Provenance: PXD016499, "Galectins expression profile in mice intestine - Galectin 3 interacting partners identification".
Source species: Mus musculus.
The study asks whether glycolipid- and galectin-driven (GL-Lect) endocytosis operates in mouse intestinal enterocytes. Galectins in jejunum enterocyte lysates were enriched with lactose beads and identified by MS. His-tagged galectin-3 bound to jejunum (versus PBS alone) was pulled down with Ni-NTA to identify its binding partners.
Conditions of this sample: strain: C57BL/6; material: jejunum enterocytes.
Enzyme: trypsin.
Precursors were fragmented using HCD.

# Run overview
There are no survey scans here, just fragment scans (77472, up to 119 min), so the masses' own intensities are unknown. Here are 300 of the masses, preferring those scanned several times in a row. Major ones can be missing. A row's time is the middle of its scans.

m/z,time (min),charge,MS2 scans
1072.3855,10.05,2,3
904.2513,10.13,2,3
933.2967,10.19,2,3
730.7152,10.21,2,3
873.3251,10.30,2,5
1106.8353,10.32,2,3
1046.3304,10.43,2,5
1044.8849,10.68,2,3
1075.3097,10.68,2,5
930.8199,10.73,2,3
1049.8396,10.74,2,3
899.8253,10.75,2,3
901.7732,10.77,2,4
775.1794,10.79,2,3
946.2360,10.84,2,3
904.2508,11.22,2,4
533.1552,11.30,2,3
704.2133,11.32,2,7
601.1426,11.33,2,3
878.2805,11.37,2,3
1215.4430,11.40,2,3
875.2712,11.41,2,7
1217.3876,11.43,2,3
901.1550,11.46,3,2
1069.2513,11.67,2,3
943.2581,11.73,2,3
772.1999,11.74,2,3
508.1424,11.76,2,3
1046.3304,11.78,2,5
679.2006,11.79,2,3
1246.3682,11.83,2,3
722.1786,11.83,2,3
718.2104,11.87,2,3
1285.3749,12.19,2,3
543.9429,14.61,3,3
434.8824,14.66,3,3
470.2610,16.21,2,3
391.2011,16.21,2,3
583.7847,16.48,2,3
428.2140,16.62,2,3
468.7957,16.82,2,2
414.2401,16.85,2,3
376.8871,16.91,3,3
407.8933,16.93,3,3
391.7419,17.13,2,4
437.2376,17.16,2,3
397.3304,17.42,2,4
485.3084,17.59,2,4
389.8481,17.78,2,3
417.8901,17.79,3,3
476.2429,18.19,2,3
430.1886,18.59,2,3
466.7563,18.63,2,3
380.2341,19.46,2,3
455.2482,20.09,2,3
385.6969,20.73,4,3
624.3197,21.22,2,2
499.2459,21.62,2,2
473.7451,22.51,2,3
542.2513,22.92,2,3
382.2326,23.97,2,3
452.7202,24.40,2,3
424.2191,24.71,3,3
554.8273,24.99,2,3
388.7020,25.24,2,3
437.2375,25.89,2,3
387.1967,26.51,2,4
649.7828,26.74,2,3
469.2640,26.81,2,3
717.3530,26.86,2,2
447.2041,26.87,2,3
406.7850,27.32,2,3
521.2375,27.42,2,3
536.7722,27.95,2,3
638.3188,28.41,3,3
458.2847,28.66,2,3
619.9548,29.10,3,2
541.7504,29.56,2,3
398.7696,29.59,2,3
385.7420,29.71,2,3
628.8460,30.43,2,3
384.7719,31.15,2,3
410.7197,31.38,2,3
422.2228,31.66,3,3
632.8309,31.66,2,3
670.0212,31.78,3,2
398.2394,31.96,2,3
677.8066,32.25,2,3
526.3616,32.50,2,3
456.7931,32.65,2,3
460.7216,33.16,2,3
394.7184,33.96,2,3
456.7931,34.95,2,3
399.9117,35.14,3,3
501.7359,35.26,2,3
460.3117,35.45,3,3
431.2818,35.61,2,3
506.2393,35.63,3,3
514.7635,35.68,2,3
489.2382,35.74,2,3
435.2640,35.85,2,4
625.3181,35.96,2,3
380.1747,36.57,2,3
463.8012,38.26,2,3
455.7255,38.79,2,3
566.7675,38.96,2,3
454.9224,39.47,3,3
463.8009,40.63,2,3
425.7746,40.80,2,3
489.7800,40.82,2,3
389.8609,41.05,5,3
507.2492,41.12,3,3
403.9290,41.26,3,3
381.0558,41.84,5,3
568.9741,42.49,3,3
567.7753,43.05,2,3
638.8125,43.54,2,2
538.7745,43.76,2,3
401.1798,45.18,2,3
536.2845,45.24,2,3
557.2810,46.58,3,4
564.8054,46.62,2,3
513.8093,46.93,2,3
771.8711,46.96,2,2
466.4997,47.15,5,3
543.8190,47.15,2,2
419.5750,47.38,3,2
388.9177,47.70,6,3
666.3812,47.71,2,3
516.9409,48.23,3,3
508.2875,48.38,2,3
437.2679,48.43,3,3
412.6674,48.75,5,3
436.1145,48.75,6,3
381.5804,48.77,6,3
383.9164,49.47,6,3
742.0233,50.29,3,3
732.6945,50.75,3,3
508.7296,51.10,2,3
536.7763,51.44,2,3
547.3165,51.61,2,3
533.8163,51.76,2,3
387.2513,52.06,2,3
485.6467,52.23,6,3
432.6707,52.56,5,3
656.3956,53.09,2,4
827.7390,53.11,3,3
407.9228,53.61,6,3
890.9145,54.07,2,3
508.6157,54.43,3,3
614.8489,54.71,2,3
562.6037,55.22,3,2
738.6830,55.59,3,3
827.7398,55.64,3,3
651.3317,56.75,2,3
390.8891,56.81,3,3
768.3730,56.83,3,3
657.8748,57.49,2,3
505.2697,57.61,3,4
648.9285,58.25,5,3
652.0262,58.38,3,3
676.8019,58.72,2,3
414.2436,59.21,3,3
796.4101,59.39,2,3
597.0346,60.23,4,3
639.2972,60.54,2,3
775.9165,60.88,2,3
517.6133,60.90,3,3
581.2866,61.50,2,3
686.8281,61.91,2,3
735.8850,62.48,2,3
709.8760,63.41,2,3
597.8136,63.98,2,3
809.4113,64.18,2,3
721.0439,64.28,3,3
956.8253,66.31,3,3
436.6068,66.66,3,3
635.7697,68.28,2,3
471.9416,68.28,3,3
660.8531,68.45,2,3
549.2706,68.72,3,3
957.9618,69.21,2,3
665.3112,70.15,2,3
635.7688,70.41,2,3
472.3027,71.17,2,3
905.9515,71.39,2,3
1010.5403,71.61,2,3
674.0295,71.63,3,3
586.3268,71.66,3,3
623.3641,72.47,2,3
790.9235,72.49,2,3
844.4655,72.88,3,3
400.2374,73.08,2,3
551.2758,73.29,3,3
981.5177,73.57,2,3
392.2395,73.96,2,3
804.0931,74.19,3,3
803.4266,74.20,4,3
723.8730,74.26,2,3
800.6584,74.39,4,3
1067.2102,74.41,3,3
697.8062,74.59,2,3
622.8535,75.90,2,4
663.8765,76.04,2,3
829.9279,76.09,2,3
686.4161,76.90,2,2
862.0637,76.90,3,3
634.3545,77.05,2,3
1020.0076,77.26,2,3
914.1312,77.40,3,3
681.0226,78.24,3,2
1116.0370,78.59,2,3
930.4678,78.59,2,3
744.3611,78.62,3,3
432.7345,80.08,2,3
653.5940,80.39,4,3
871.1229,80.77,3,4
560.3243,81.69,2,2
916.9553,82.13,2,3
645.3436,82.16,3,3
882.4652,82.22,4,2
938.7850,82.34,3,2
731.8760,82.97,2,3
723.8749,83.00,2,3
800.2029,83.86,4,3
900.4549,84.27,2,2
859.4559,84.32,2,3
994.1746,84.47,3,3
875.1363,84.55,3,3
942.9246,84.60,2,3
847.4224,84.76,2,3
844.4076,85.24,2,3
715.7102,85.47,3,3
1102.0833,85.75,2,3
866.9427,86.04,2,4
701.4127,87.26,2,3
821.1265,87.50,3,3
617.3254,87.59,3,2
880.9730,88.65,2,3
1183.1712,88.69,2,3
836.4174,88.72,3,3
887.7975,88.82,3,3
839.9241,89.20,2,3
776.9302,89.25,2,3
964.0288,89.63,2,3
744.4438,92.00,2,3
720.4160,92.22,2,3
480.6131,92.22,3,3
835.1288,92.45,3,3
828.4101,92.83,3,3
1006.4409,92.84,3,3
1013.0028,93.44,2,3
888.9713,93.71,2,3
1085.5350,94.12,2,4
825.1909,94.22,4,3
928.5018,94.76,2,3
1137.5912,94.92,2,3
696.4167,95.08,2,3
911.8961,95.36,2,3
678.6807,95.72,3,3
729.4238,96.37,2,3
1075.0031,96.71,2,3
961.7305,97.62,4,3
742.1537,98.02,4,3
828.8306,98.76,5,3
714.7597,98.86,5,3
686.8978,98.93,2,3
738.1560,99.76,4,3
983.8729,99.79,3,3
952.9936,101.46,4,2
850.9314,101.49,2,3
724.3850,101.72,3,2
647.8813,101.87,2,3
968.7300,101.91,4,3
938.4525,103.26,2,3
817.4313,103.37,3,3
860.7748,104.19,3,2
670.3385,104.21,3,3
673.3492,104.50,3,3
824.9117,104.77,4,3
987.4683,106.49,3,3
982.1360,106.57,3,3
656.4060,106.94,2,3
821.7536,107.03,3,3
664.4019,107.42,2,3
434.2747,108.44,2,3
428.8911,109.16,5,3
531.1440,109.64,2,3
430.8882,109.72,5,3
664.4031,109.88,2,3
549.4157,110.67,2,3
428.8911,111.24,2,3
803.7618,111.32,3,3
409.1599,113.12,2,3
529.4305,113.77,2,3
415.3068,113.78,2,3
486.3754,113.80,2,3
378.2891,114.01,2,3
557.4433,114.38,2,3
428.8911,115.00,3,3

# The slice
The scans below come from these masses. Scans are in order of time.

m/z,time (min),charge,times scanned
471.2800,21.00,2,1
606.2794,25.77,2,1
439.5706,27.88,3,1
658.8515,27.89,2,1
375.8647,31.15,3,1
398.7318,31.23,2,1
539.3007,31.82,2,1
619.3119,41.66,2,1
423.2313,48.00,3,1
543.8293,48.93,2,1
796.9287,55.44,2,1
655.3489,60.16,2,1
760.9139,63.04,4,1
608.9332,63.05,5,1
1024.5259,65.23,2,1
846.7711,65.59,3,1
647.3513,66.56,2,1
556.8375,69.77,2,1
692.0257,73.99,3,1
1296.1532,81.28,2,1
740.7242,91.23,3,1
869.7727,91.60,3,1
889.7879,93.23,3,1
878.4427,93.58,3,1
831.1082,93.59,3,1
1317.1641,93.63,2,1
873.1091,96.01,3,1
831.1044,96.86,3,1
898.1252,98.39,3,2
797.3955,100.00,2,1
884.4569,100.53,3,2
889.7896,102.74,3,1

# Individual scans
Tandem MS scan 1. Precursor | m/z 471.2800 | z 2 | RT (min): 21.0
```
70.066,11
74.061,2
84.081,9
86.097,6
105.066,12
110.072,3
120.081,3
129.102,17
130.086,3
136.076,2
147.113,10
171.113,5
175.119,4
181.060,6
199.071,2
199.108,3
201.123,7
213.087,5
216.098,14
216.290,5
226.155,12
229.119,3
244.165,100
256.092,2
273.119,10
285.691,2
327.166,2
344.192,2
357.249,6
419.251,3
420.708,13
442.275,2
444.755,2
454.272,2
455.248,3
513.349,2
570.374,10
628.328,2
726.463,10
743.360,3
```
Putative IDs:
1. SQGVGPIRK - very high, 99%
Explained peaks:
* 147.11 = y1+
* 513.35 = y4+
* 570.37 = y5+
* 285.69 = y5++
* 726.46 = y7+
* 216.10 = b2+
* 273.12 = b3+
* 129.10 = y1-H2O+
* 130.09 = y1-NH3+
* 419.25 = y8-NH3++
* 199.07 = b2-NH3+
* 256.09 = b3-NH3+
* 70.07 = immonium P
* 84.08 = immonium K-NH3
* 86.10 = immonium L/I

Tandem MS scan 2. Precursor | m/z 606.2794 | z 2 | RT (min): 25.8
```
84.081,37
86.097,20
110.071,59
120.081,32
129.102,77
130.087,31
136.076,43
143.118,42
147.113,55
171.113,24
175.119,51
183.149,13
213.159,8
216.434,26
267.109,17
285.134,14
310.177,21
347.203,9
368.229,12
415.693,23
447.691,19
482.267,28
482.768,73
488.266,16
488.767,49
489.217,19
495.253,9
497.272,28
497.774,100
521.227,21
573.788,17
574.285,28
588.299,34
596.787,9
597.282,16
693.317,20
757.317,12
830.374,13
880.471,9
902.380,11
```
Putative IDs:
1. AVFHM[Oxidation]DNAYK - very high, 99%
Explained peaks:
* 147.11 = y1+
* 310.18 = y2+
* 495.25 = y4+
* 757.32 = y6+
* 447.69 = y7++
* 521.23 = y8++
* 171.11 = b2+
* 902.38 = b8+
* 129.10 = y1-H2O+
* 130.09 = y1-NH3+
* 693.32 = y6-CH4SO+
* 830.37 = y7-CH4SO+
* 415.69 = y7-CH4SO++
* 143.12 = a2+
* 597.28 = precursor-H2O++
* 84.08 = immonium K-NH3
* 110.07 = immonium H
* 120.08 = immonium F
* 136.08 = immonium Y

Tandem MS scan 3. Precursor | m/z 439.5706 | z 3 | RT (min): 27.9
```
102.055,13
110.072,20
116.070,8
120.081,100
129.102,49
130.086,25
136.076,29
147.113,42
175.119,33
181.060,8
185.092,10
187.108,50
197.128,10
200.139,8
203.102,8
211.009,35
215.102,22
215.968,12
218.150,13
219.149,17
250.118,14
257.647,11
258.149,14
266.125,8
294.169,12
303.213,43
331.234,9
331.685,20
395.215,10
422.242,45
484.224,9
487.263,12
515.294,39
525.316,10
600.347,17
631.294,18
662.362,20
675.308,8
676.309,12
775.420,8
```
Putative IDs:
1. RHTFSEEVLAK - very high, 99%
Explained peaks:
* 147.11 = y1+
* 218.15 = y2+
* 331.23 = y3+
* 775.42 = y7+
* 294.17 = b2+
* 395.22 = b3+
* 129.10 = y1-H2O+
* 130.09 = y1-NH3+
* 200.14 = y2-H2O+
* 102.06 = immonium E
* 110.07 = immonium H
* 120.08 = immonium F

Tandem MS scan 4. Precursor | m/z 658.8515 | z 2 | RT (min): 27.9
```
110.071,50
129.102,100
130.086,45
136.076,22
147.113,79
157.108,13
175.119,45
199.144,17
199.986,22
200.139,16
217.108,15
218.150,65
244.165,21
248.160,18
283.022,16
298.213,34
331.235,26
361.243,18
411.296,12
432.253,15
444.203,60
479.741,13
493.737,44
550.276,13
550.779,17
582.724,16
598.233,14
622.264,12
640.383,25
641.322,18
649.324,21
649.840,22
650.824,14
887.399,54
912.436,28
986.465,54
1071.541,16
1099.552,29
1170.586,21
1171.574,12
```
The same neutral mass as scan 3, in a different charge state and at about the same time. The peaks in common include that scan's y1+, y2+ and y3+.
Putative IDs:
1. RHTFSEEVLAK - high, 90%
Explained peaks:
* 147.11 = y1+
* 218.15 = y2+
* 331.24 = y3+
* 887.40 = b7+
* 444.20 = b7++
* 986.47 = b8+
* 493.74 = b8++
* 1099.55 = b9+
* 550.28 = b9++
* 1170.59 = b10+
* 129.10 = y1-H2O+
* 130.09 = y1-NH3+
* 200.14 = y2-H2O+
* 649.84 = precursor-H2O++
* 110.07 = immonium H
* 550.78 = b9++ 13C

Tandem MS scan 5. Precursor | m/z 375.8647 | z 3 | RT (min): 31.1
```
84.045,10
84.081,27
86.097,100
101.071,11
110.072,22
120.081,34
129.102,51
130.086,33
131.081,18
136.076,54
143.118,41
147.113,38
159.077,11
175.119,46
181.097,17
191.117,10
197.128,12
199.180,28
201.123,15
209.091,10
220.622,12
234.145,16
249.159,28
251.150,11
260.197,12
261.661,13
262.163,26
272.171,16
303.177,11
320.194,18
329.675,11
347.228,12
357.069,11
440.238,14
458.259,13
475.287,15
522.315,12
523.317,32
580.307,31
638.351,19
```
Putative IDs:
1. EPQLAFHQR - very high, 98%
Explained peaks:
* 175.12 = y1+
* 303.18 = y2+
* 440.24 = y3+
* 220.62 = y3++
* 329.68 = y5++
* 209.09 = b2-H2O+
* 84.05 = immonium E-H2O
* 86.10 = immonium L/I
* 101.07 = immonium Q
* 110.07 = immonium H
* 120.08 = immonium F

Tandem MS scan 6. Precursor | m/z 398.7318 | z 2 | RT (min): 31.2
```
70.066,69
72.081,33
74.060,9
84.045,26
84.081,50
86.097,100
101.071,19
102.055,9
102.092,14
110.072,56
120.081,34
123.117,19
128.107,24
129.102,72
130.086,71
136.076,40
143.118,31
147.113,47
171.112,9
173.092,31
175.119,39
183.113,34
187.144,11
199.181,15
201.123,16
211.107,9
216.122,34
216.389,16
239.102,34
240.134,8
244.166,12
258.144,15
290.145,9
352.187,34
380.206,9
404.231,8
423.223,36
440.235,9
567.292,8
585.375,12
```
Putative IDs:
1. VPEPVQK - high, 85%
Explained peaks:
* 147.11 = y1+
* 423.22 = b4+
* 129.10 = y1-H2O+
* 130.09 = y1-NH3+
* 258.14 = y2-NH3+
* 70.07 = immonium P
* 72.08 = immonium V
* 84.05 = immonium E-H2O
* 84.08 = immonium K-NH3
* 101.07 = immonium Q
* 102.06 = immonium E

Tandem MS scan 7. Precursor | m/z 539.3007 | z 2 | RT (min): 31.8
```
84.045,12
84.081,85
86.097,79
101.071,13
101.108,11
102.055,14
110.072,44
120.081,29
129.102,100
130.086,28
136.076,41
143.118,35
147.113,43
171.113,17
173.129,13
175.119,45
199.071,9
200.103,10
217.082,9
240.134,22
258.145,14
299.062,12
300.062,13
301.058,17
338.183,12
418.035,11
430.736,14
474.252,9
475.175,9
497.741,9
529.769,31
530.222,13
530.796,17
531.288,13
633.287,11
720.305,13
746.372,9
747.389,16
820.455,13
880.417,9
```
Putative IDs:
1. KEVFEANLK - high, 90%
Explained peaks:
* 147.11 = y1+
* 820.46 = y7+
* 258.15 = b2+
* 129.10 = y1-H2O+
* 130.09 = y1-NH3+
* 240.13 = b2-H2O+
* 101.11 = a1+
* 530.80 = precursor-NH3++
* 84.05 = immonium E-H2O
* 84.08 = immonium K-NH3
* 86.10 = immonium L/I
* 102.06 = immonium E
* 120.08 = immonium F

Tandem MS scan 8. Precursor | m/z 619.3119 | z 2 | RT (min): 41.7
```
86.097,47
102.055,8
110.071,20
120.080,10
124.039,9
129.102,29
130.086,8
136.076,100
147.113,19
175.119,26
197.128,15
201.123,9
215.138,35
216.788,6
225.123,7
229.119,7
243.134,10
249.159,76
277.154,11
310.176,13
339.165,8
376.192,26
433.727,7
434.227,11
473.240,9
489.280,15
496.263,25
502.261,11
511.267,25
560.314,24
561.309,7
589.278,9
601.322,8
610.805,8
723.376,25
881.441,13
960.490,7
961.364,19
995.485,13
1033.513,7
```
Putative IDs:
1. ELNGTYAISGGR - very high, 99%
Explained peaks:
* 175.12 = y1+
* 376.19 = y4+
* 489.28 = y5+
* 560.31 = y6+
* 723.38 = y7+
* 881.44 = y9+
* 995.49 = y10+
* 243.13 = b2+
* 225.12 = b2-H2O+
* 339.17 = b3-H2O+
* 102.06 = a1+
* 215.14 = a2+
* 201.12 = int(IS)
* 86.10 = immonium L/I
* 136.08 = immonium Y

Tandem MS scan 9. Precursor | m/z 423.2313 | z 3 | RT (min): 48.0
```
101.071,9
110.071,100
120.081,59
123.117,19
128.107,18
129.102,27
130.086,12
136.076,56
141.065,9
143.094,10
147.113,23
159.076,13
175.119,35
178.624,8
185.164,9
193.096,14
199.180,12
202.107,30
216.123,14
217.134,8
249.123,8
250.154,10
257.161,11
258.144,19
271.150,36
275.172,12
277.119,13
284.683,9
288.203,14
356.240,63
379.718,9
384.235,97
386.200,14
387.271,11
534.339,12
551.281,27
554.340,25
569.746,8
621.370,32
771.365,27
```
Putative IDs:
1. RNIIGYFEQK - very high, 99%
Explained peaks:
* 147.11 = y1+
* 275.17 = y2+
* 551.28 = y4+
* 771.37 = y6+
* 271.15 = b2+
* 384.24 = b3+
* 554.34 = b5+
* 129.10 = y1-H2O+
* 130.09 = y1-NH3+
* 257.16 = y2-H2O+
* 258.14 = y2-NH3+
* 386.20 = y3-H2O+
* 356.24 = a3+
* 249.12 = int(FE-CO)
* 277.12 = int(FE)
* 101.07 = immonium Q
* 120.08 = immonium F
* 136.08 = immonium Y

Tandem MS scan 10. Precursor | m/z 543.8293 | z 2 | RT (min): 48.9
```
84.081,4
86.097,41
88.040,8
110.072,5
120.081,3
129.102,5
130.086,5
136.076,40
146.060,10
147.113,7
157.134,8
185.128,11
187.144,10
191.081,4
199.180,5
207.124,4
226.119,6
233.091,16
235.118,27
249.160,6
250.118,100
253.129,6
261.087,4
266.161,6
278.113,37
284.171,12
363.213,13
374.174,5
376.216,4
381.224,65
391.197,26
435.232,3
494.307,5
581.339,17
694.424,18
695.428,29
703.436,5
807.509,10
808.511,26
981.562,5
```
Putative IDs:
1. IAAQTLLGTAK - high, 90%
Explained peaks:
* 147.11 = y1+
* 376.22 = y4+
* 703.44 = y7+
* 185.13 = b2+
* 129.10 = y1-H2O+
* 130.09 = y1-NH3+
* 581.34 = b6-NH3+
* 694.42 = b7-NH3+
* 157.13 = a2+
* 84.08 = immonium K-NH3
* 86.10 = immonium L/I
Apparently also in the isolation window: NYLLSLPHK, 2+, precursor 542.81. Ions: b2+ 278.11, y2+ 284.17, y3+ 381.22, b3+ 391.20, y4+ 494.31, y7+ 807.51

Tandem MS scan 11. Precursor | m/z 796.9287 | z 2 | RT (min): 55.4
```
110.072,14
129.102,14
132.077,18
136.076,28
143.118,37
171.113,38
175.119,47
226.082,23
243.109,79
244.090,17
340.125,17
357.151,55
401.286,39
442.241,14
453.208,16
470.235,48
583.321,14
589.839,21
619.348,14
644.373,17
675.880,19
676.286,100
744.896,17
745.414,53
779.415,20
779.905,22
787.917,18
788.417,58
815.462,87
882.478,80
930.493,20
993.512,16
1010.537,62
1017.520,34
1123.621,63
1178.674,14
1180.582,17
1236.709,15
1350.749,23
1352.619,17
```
Putative IDs:
1. NQNLLQHTQDLLR - very high, 99%
Explained peaks:
* 175.12 = y1+
* 401.29 = y3+
* 644.37 = y5+
* 745.41 = y6+
* 882.48 = y7+
* 1010.54 = y8+
* 1123.62 = y9+
* 1236.71 = y10+
* 1350.75 = y11+
* 675.88 = y11++
* 243.11 = b2+
* 357.15 = b3+
* 470.24 = b4+
* 583.32 = b5+
* 993.51 = y8-NH3+
* 226.08 = b2-NH3+
* 340.13 = b3-NH3+
* 453.21 = b4-NH3+
* 442.24 = a4+
* 787.92 = precursor-H2O++
* 788.42 = precursor-NH3++
* 244.09 = int(QD)
* 110.07 = immonium H

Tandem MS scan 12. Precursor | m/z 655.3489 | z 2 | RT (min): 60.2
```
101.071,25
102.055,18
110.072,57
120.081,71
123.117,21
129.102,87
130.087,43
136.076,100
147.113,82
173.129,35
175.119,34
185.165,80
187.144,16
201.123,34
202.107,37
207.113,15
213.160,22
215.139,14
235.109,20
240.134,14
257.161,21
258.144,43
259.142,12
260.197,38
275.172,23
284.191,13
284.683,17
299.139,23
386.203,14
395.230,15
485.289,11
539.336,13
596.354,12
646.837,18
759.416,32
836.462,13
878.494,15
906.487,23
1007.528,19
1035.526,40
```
Compared with scan 9, the neutral mass is about 42.01 Da heavier. Recurring here: scan 9's y1+ and y2+. Moved by the same mass: that scan's b5+ to 596.35.
Putative IDs:
1. [Acetyl]-RNIIGYFEQK - low, 55%
Explained peaks:
* 147.11 = y1+
* 275.17 = y2+
* 539.34 = b4+
* 596.35 = b5+
* 759.42 = b6+
* 906.49 = b7+
* 1035.53 = b8+
* 129.10 = y1-H2O+
* 130.09 = y1-NH3+
* 257.16 = y2-H2O+
* 258.14 = y2-NH3+
* 386.20 = y3-H2O+
* 878.49 = a7+
* 1007.53 = a8+
* 646.84 = precursor-NH3++
* 101.07 = immonium Q
* 102.06 = immonium E
* 120.08 = immonium F
* 136.08 = immonium Y

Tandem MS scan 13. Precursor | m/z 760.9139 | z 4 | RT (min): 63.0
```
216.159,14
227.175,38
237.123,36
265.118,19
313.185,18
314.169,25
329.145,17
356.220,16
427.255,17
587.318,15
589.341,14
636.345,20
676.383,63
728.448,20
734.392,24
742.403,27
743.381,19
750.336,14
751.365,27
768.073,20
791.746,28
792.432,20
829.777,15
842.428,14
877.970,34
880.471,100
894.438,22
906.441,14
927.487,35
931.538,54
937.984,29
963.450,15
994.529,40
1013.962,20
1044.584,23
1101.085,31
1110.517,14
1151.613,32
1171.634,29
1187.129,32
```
Putative IDs:
1. LLEAQIATGGVIDPVHSHRVPVDVAYQR - high, 90%
Explained peaks:
* 636.35 = y5+
* 751.37 = y6+
* 880.47 = y15++
* 587.32 = y15+++
* 937.98 = y16++
* 994.53 = y17++
* 1101.09 = y20++
* 734.39 = y20+++
* 1151.61 = y21++
* 768.07 = y21+++
* 1187.13 = y22++
* 791.75 = y22+++
* 227.18 = b2+
* 356.22 = b3+
* 427.26 = b4+
* 313.19 = int(AQI)
* 314.17 = int(LEA)
* 329.15 = int(EAQ)

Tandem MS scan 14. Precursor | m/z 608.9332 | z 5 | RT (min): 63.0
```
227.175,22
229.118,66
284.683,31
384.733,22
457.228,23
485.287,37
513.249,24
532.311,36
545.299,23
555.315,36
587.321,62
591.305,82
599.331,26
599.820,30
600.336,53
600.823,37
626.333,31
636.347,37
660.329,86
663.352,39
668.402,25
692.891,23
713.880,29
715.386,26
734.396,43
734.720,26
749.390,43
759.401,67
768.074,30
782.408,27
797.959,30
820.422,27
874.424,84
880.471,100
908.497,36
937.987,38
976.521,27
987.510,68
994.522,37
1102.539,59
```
Same neutral mass as scan 13, at another charge and at about the same time. Recurring here: scan 13's b2+, y5+, y15++, y15+++, y16++, y17++, y20+++ and y21+++.
Putative IDs:
1. LLEAQIATGGVIDPVHSHRVPVDVAYQR - high, 90%
Explained peaks:
* 636.35 = y5+
* 713.88 = y12++
* 782.41 = y13++
* 880.47 = y15++
* 587.32 = y15+++
* 937.99 = y16++
* 994.52 = y17++
* 663.35 = y17+++
* 715.39 = y19+++
* 734.40 = y20+++
* 768.07 = y21+++
* 976.52 = y27+++
* 227.18 = b2+
* 555.32 = b5+
* 668.40 = b6+
Apparently also in the isolation window: IDLDVDIEQR, 2+, precursor 608.32. Ions: b2+ 229.12, b4+ 457.23, y5+ 660.33, y6+ 759.40, y7+ 874.42, y8+ 987.51, y9+ 1102.54

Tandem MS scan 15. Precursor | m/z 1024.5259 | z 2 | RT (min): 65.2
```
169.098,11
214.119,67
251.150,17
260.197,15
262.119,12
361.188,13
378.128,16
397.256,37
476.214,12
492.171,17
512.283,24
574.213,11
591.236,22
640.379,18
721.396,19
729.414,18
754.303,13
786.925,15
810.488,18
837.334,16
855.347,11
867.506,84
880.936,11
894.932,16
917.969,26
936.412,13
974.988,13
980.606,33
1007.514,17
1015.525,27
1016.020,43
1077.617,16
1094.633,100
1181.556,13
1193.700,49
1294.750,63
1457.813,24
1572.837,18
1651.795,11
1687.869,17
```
Putative IDs:
1. VNFDDYTVNLGGLKDHIK - very high, 99%
Explained peaks:
* 260.20 = y2+
* 397.26 = y3+
* 512.28 = y4+
* 640.38 = y5+
* 810.49 = y7+
* 867.51 = y8+
* 1094.63 = y10+
* 1193.70 = y11+
* 1294.75 = y12+
* 1457.81 = y13+
* 729.41 = y13++
* 1572.84 = y14+
* 786.93 = y14++
* 1687.87 = y15+
* 917.97 = y16++
* 974.99 = y17++
* 214.12 = b2+
* 361.19 = b3+
* 476.21 = b4+
* 591.24 = b5+
* 754.30 = b6+
* 855.35 = b7+
* 1181.56 = b10+
* 1651.80 = b15+
* 894.93 = b16++
* 574.21 = b5-NH3+
* 837.33 = b7-H2O+
* 936.41 = b8-H2O+
* 1015.53 = precursor-H2O++
* 1016.02 = precursor-NH3++
* 251.15 = int(HI)
* 262.12 = int(NF)
* 378.13 = int(FDD)
* 492.17 = int(NFDD)

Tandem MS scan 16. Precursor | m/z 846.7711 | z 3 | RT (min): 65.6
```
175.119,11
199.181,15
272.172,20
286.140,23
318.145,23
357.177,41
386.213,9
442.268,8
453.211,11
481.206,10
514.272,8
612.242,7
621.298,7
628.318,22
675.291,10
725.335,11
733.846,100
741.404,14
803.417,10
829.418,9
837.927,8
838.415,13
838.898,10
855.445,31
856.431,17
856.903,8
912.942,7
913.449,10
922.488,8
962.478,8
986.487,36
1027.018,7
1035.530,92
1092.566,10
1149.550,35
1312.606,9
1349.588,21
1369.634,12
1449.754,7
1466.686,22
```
Putative IDs:
1. EAEFLQKLLPGYYMNLNQNPR - high, 90%
Explained peaks:
* 175.12 = y1+
* 272.17 = y2+
* 386.21 = y3+
* 514.27 = y4+
* 628.32 = y5+
* 741.40 = y6+
* 855.45 = y7+
* 986.49 = y8+
* 1149.55 = y9+
* 1312.61 = y10+
* 1369.63 = y11+
* 1466.69 = y12+
* 733.85 = y12++
* 838.42 = y7-NH3+
* 725.34 = y12-NH3++
* 829.42 = b7-NH3+
* 318.15 = int(PGY)
* 481.21 = int(PGYY)

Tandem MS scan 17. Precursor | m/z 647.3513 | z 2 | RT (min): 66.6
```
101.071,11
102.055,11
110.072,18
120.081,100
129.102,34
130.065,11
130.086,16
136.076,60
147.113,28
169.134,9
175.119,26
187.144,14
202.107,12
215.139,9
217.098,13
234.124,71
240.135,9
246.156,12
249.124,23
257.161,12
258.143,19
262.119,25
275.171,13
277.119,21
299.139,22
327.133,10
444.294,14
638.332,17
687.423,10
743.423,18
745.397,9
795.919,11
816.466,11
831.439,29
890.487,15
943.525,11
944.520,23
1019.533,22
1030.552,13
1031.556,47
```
Putative IDs:
1. [Delta:H(2)C(2)]-RNIIGYFEQK - very low, 25%
Explained peaks:
* 147.11 = y1+
* 275.17 = y2+
* 743.42 = b6+
* 890.49 = b7+
* 1019.53 = b8+
* 129.10 = y1-H2O+
* 130.09 = y1-NH3+
* 257.16 = y2-H2O+
* 258.14 = y2-NH3+
* 101.07 = immonium Q
* 102.06 = immonium E
* 120.08 = immonium F
* 136.08 = immonium Y

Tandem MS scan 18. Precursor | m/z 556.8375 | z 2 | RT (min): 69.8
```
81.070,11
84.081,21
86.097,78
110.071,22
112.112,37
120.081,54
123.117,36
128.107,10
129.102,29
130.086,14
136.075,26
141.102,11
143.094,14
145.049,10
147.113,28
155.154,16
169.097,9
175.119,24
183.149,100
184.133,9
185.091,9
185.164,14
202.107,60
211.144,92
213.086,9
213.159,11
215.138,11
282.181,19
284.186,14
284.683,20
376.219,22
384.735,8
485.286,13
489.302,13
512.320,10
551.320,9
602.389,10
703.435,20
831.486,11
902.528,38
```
Against scan 10, the neutral mass is about 26.02 Da heavier. Shared peaks include that scan's y1+, y4+ and y7+. Moved by the same mass: scan 10's b2+ to 211.14.
Putative IDs:
1. [Delta:H(2)C(2)]-IAAQTLLGTAK - moderate, 80%
Explained peaks:
* 147.11 = y1+
* 376.22 = y4+
* 489.30 = y5+
* 602.39 = y6+
* 703.44 = y7+
* 831.49 = y8+
* 902.53 = y9+
* 211.14 = b2+
* 282.18 = b3+
* 129.10 = y1-H2O+
* 130.09 = y1-NH3+
* 112.11 = a1+
* 183.15 = a2+
* 215.14 = int(TL)
* 84.08 = immonium K-NH3
* 86.10 = immonium L/I

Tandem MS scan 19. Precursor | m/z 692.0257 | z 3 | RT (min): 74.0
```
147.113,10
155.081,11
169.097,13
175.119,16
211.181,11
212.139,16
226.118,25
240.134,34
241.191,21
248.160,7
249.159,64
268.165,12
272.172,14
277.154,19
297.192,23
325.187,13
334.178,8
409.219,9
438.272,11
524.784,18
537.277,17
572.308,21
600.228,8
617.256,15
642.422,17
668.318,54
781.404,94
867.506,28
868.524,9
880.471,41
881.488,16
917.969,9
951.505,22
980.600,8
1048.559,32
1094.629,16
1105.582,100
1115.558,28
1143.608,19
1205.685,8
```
Putative IDs:
1. [Delta:H(2)C(2)]-VNFDDYTVNLGGLKDHIK - very low, 35%
Explained peaks:
* 147.11 = y1+
* 867.51 = y8+
* 1094.63 = y10+
* 917.97 = y16++
* 240.13 = b2+
* 617.26 = b5+
* 600.23 = b5-NH3+
* 212.14 = a2+

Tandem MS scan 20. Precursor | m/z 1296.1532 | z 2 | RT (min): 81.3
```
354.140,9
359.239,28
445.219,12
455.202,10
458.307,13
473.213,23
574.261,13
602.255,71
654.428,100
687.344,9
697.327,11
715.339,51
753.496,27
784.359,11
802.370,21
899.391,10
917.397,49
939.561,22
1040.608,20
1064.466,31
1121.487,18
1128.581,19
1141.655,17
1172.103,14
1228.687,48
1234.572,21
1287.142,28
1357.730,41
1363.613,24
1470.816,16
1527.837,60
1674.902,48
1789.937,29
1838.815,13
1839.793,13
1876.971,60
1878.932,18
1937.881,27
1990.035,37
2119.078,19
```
Putative IDs:
1. TFSHELSDFGLESTTGEVPVVAIR - very high, 99%
Explained peaks:
* 359.24 = y3+
* 458.31 = y4+
* 654.43 = y6+
* 753.50 = y7+
* 939.56 = y9+
* 1040.61 = y10+
* 1141.66 = y11+
* 1228.69 = y12+
* 1357.73 = y13+
* 1470.82 = y14+
* 1527.84 = y15+
* 1674.90 = y16+
* 1789.94 = y17+
* 1876.97 = y18+
* 1990.04 = y19+
* 2119.08 = y20+
* 1128.58 = y21++
* 1172.10 = y22++
* 473.21 = b4+
* 602.26 = b5+
* 715.34 = b6+
* 802.37 = b7+
* 917.40 = b8+
* 1064.47 = b9+
* 1121.49 = b10+
* 1234.57 = b11+
* 1363.61 = b12+
* 1838.82 = b17+
* 1937.88 = b18+
* 455.20 = b4-H2O+
* 697.33 = b6-H2O+
* 784.36 = b7-H2O+
* 899.39 = b8-H2O+
* 445.22 = a4+
* 574.26 = a5+
* 687.34 = a6+
* 1287.14 = precursor-H2O++
* 354.14 = int(SHE)

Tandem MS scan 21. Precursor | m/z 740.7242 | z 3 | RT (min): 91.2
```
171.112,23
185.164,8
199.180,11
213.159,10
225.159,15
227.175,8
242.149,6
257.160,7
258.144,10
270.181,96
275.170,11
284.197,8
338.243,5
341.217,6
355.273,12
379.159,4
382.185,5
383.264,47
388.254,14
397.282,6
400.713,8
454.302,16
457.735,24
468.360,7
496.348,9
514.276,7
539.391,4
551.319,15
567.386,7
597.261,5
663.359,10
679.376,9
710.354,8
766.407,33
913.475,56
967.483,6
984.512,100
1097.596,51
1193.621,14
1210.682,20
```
Putative IDs:
1. [Delta:H(2)C(2)]-HAFPLAHNLPLFAFVNEEK - very low, 25%
Explained peaks:
* 1193.62 = y10+
* 382.19 = b3+
* 663.36 = b6+
* 400.71 = b7++
* 457.74 = b8++
* 514.28 = b9++
* 258.14 = y2-H2O+
* 984.51 = y17-H2O++

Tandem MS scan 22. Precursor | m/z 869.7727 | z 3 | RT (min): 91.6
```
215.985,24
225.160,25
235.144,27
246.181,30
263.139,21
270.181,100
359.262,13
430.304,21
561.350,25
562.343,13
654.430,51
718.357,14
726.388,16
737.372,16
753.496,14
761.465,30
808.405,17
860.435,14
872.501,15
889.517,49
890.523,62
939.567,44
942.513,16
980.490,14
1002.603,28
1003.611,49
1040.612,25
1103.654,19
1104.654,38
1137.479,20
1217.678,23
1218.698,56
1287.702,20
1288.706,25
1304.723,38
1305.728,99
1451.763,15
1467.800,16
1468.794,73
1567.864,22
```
Putative IDs:
1. TFSH[Oxidation]ELSDFGLESTTGEVPVVAIR - very low, 35%
Explained peaks:
* 654.43 = y6+
* 753.50 = y7+
* 939.57 = y9+
* 1040.61 = y10+
* 1137.48 = b10+

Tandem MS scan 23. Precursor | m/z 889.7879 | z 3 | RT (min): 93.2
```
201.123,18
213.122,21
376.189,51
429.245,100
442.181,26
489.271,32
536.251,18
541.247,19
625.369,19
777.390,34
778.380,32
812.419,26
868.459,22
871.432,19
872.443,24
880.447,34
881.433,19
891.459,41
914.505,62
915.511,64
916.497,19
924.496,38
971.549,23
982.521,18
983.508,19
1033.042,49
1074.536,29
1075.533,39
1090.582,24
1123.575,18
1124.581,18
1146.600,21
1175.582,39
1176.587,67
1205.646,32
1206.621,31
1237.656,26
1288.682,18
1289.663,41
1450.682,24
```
Putative IDs:
1. IDM[Oxidation]NLTDLLGELQRDPW[Oxidation]PVPQGK - very low, 35%
Explained peaks:
* 429.25 = y4+
* 625.37 = y6+
* 924.50 = y8+
* 868.46 = y15++
* 982.52 = y17++
* 1033.04 = y18++
* 1146.60 = y20++
* 872.44 = b15++
* 916.50 = y16-NH3++
* 201.12 = a2+

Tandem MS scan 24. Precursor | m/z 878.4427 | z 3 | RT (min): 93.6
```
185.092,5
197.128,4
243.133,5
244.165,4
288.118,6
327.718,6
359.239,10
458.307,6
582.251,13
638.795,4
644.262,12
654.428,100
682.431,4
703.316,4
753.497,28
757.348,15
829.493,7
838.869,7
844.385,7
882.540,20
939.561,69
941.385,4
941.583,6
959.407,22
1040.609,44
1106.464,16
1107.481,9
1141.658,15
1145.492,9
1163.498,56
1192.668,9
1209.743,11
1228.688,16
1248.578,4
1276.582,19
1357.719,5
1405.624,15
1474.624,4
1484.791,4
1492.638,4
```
Against scan 20, this peptide measures about 42.01 Da heavier. The peaks in common include scan 20's y4+, y6+, y7+, y9+, y10+, y11+, y12+ and y13+. Shifted by that mass: scan 20's b5+ to 644.26, b6+ to 757.35, b7+ to 844.39, b8+ to 959.41, b10+ to 1163.50.
Putative IDs:
1. [Acetyl]-TFSHELSDFGLESTTGEVPVVAIR - moderate, 80%
Explained peaks:
* 359.24 = y3+
* 458.31 = y4+
* 654.43 = y6+
* 327.72 = y6++
* 753.50 = y7+
* 882.54 = y8+
* 939.56 = y9+
* 1040.61 = y10+
* 1141.66 = y11+
* 1228.69 = y12+
* 1357.72 = y13+
* 644.26 = b5+
* 757.35 = b6+
* 844.39 = b7+
* 959.41 = b8+
* 1163.50 = b10+
* 582.25 = b10++
* 1276.58 = b11+
* 638.80 = b11++
* 1405.62 = b12+
* 703.32 = b12++
* 1145.49 = b10-H2O+
* 838.87 = b15-H2O++
* 197.13 = int(VP)
* 243.13 = int(EL)
* 288.12 = int(TGE)

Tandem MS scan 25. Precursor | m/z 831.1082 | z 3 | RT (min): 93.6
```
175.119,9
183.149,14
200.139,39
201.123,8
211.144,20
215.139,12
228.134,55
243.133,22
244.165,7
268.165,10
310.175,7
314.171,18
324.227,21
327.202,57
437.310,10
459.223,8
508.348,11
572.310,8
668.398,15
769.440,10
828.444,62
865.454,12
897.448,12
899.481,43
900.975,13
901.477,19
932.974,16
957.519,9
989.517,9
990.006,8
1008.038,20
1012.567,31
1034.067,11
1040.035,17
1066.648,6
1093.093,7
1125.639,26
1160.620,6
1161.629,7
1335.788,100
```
Putative IDs:
1. LEAVTLASM[Oxidation]LMEENFLRPVGVR - low, 45%
2. LEAVTLASMLM[Oxidation]EENFLRPVGVR - low, 45%
Explained peaks (first sequence):
* 175.12 = y1+
* 897.45 = y15++
* 932.97 = y16++
* 989.52 = y17++
* 1040.04 = y18++
* 243.13 = b2+
* 314.17 = b3+
* 865.45 = y15-CH4SO++
* 900.98 = y16-CH4SO++
* 957.52 = y17-CH4SO++
* 1008.04 = y18-CH4SO++
* 215.14 = a2+
* 901.48 = y16-CH4SO++ 13C
Apparently also in the isolation window: NLVPLLLAPENLVEK, 2+, precursor 831.50. Ions: b2+ 228.13, b3+ 327.20, y7+ 828.44, y8+ 899.48, y9+ 1012.57, y12+ 1335.79

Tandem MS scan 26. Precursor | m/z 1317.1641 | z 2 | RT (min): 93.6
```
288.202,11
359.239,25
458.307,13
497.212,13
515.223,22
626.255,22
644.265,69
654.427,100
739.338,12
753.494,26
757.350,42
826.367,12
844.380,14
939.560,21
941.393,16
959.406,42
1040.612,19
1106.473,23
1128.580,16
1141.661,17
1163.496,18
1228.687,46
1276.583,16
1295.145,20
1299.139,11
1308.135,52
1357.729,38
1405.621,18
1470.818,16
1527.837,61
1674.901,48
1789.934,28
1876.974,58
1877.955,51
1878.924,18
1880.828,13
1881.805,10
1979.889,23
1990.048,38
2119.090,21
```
Compared with scan 20, the neutral mass is about 42.02 Da heavier. Recurring here: that scan's y14+, y15+, y16+, y17+, y18+, y19+, y20+ and y21++. Moved by the same mass: scan 20's b4+ to 515.22, b5+ to 644.27, b6+ to 757.35, b7+ to 844.38, b8+ to 959.41.
Putative IDs:
1. [Acetyl]-TFSHELSDFGLESTTGEVPVVAIR - high, 90%
Explained peaks:
* 288.20 = y2+
* 359.24 = y3+
* 458.31 = y4+
* 654.43 = y6+
* 753.49 = y7+
* 939.56 = y9+
* 1040.61 = y10+
* 1141.66 = y11+
* 1228.69 = y12+
* 1357.73 = y13+
* 1470.82 = y14+
* 1527.84 = y15+
* 1674.90 = y16+
* 1789.93 = y17+
* 1876.97 = y18+
* 1990.05 = y19+
* 2119.09 = y20+
* 1128.58 = y21++
* 515.22 = b4+
* 644.27 = b5+
* 757.35 = b6+
* 844.38 = b7+
* 959.41 = b8+
* 1106.47 = b9+
* 1163.50 = b10+
* 1276.58 = b11+
* 1405.62 = b12+
* 1880.83 = b17+
* 1979.89 = b18+
* 497.21 = b4-H2O+
* 626.26 = b5-H2O+
* 739.34 = b6-H2O+
* 826.37 = b7-H2O+
* 941.39 = b8-H2O+
* 1308.14 = precursor-H2O++

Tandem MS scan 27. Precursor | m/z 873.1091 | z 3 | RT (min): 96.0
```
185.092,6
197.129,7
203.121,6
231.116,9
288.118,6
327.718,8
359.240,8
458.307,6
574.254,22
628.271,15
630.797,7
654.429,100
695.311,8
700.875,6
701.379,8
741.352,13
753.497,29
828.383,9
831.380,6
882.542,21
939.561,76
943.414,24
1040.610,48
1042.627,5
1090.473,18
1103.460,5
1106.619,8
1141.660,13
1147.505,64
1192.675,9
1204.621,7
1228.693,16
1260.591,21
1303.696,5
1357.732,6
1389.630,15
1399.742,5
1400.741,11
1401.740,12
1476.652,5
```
Compared with scan 20, the neutral mass is about 26.01 Da heavier. The peaks in common include scan 20's y4+, y6+, y7+, y9+, y10+, y11+, y12+ and y13+. Moved by the same mass: that scan's b5+ to 628.27, b6+ to 741.35, b7+ to 828.38, b8+ to 943.41, b9+ to 1090.47.
Putative IDs:
1. [Delta:H(2)C(2)]-TFSHELSDFGLESTTGEVPVVAIR - moderate, 70%
Explained peaks:
* 359.24 = y3+
* 458.31 = y4+
* 654.43 = y6+
* 327.72 = y6++
* 753.50 = y7+
* 882.54 = y8+
* 939.56 = y9+
* 1040.61 = y10+
* 1141.66 = y11+
* 1228.69 = y12+
* 1357.73 = y13+
* 628.27 = b5+
* 741.35 = b6+
* 828.38 = b7+
* 943.41 = b8+
* 1090.47 = b9+
* 1147.51 = b10+
* 574.25 = b10++
* 1260.59 = b11+
* 630.80 = b11++
* 1389.63 = b12+
* 695.31 = b12++
* 1476.65 = b13+
* 197.13 = int(VP)
* 288.12 = int(TGE)

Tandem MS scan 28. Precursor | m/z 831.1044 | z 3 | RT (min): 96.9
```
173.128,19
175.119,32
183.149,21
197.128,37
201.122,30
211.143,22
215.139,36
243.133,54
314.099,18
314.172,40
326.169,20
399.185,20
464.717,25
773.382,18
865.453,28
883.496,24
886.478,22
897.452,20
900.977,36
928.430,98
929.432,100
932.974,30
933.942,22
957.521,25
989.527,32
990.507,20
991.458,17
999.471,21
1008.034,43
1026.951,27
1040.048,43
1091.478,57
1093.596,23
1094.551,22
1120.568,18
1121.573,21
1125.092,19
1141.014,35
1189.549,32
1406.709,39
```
Putative IDs:
1. LEAVTLASM[Oxidation]LMEENFLRPVGVR - low, 50%
2. LEAVTLASMLM[Oxidation]EENFLRPVGVR - low, 40%
Explained peaks (first sequence):
* 175.12 = y1+
* 897.45 = y15++
* 932.97 = y16++
* 989.53 = y17++
* 1040.05 = y18++
* 1125.09 = y20++
* 243.13 = b2+
* 314.17 = b3+
* 865.45 = y15-CH4SO++
* 900.98 = y16-CH4SO++
* 957.52 = y17-CH4SO++
* 1008.03 = y18-CH4SO++
* 215.14 = a2+

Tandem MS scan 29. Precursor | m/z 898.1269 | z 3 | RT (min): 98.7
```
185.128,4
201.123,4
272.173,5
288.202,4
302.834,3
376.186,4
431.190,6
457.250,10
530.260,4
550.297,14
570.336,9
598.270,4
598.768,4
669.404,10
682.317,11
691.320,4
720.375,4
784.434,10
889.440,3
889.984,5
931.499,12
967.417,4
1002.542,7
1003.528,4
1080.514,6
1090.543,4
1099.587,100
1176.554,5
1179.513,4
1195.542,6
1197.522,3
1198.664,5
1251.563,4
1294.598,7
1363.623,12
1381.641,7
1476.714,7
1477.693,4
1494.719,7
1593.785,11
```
Putative IDs:
1. LASADGEHWIDVSLVPAFDVLGQPR - very high, 99%
Explained peaks:
* 272.17 = y2+
* 457.25 = y4+
* 570.34 = y5+
* 669.40 = y6+
* 784.43 = y7+
* 931.50 = y8+
* 1002.54 = y9+
* 1099.59 = y10+
* 550.30 = y10++
* 1198.66 = y11+
* 185.13 = b2+
* 967.42 = b9+
* 1080.51 = b10+
* 1195.54 = b11+
* 598.27 = b11++
* 1294.60 = b12+
* 1381.64 = b13+
* 691.32 = b13++
* 1494.72 = b14+
* 1593.79 = b15+
* 1363.62 = b13-H2O+
* 682.32 = b13-H2O++
* 1476.71 = b14-H2O+
* 201.12 = int(SL)
* 431.19 = int(PAFD)
* 530.26 = int(PAFDV)
* 598.77 = b11++ 13C

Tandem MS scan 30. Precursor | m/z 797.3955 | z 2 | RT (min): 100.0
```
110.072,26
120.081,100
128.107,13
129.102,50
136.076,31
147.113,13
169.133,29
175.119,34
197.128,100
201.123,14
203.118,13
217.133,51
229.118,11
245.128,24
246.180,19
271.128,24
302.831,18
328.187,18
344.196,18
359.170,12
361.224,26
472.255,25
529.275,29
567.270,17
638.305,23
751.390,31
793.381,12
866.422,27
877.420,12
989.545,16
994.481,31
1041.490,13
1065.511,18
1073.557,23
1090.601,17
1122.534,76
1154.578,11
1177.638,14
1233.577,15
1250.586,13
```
Putative IDs:
1. [Delta:H(2)C(2)]-LGFQGAQDLANMFR - high, 90%
Explained peaks:
* 175.12 = y1+
* 567.27 = y4+
* 638.31 = y5+
* 751.39 = y6+
* 866.42 = y7+
* 994.48 = y8+
* 1065.51 = y9+
* 1122.53 = y10+
* 1250.59 = y11+
* 197.13 = b2+
* 344.20 = b3+
* 472.26 = b4+
* 529.28 = b5+
* 1233.58 = y11-NH3+
* 169.13 = a2+
* 201.12 = int(DL-CO)
* 229.12 = int(DL)
* 120.08 = immonium F

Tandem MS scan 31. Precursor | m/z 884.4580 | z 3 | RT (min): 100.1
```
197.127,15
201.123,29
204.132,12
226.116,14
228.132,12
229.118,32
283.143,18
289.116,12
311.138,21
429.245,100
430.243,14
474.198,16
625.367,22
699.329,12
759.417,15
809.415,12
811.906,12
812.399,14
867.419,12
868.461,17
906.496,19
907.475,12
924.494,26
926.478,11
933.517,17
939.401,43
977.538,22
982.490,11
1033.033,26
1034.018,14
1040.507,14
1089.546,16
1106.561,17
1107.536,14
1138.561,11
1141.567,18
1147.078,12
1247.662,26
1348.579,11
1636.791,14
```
Putative IDs:
1. IDMNLTDLLGELQRDPW[Oxidation]PVPQGK - very low, 35%
Explained peaks:
* 204.13 = y2+
* 429.25 = y4+
* 625.37 = y6+
* 924.49 = y8+
* 811.91 = y14++
* 868.46 = y15++
* 1033.03 = y18++
* 229.12 = b2+
* 474.20 = b4+
* 907.48 = y8-NH3+
* 201.12 = a2+

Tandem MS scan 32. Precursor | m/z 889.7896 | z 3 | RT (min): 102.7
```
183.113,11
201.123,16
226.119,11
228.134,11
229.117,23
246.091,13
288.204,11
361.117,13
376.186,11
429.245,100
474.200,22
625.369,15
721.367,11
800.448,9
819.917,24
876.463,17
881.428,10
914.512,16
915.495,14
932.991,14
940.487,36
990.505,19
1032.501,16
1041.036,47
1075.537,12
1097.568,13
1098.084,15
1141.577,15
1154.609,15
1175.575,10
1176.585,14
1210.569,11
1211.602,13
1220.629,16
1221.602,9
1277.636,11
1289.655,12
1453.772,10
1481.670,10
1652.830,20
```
Putative IDs:
1. IDMNLTDLLGELQRDPW[Dioxidation]PVPQGK - high, 85%
Explained peaks:
* 429.25 = y4+
* 625.37 = y6+
* 940.49 = y8+
* 1211.60 = y10+
* 819.92 = y14++
* 876.46 = y15++
* 932.99 = y16++
* 990.51 = y17++
* 1041.04 = y18++
* 1097.57 = y19++
* 1154.61 = y20++
* 1277.64 = y22++
* 229.12 = b2+
* 474.20 = b4+
* 201.12 = a2+
* 226.12 = int(PQ)
* 228.13 = int(NL)
* 246.09 = int(MN)
* 361.12 = int(DMN)

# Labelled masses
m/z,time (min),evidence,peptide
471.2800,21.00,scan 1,SQGVGPIRK
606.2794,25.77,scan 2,AVFHM[Oxidation]DNAYK
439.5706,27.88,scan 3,RHTFSEEVLAK
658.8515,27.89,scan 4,RHTFSEEVLAK
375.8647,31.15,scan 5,EPQLAFHQR
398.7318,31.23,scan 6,VPEPVQK
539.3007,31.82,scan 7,KEVFEANLK
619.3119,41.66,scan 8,ELNGTYAISGGR
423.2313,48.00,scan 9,RNIIGYFEQK
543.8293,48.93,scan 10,IAAQTLLGTAK
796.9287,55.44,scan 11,NQNLLQHTQDLLR
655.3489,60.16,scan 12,[Acetyl]-RNIIGYFEQK (uncertain)
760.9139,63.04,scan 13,LLEAQIATGGVIDPVHSHRVPVDVAYQR
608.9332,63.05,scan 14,LLEAQIATGGVIDPVHSHRVPVDVAYQR
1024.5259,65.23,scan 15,VNFDDYTVNLGGLKDHIK
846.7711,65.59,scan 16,EAEFLQKLLPGYYMNLNQNPR
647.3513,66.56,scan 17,[Delta:H(2)C(2)]-RNIIGYFEQK (only a guess)
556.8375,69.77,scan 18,[Delta:H(2)C(2)]-IAAQTLLGTAK (uncertain)
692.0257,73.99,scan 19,[Delta:H(2)C(2)]-VNFDDYTVNLGGLKDHIK (only a guess)
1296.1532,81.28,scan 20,TFSHELSDFGLESTTGEVPVVAIR
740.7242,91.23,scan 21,[Delta:H(2)C(2)]-HAFPLAHNLPLFAFVNEEK (only a guess)
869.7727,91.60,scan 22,TFSH[Oxidation]ELSDFGLESTTGEVPVVAIR (only a guess)
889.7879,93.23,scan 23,IDM[Oxidation]NLTDLLGELQRDPW[Oxidation]PVPQGK (only a guess)
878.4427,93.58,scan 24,[Acetyl]-TFSHELSDFGLESTTGEVPVVAIR (uncertain)
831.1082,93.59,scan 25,LEAVTLASM[Oxidation]LMEENFLRPVGVR (site uncertain)
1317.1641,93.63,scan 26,[Acetyl]-TFSHELSDFGLESTTGEVPVVAIR
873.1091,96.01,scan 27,[Delta:H(2)C(2)]-TFSHELSDFGLESTTGEVPVVAIR (uncertain)
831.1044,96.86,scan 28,LEAVTLASM[Oxidation]LMEENFLRPVGVR (site uncertain)
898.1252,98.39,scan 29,LASADGEHWIDVSLVPAFDVLGQPR
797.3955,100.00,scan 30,[Delta:H(2)C(2)]-LGFQGAQDLANMFR
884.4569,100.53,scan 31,IDMNLTDLLGELQRDPW[Oxidation]PVPQGK (only a guess)
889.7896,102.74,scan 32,IDMNLTDLLGELQRDPW[Dioxidation]PVPQGK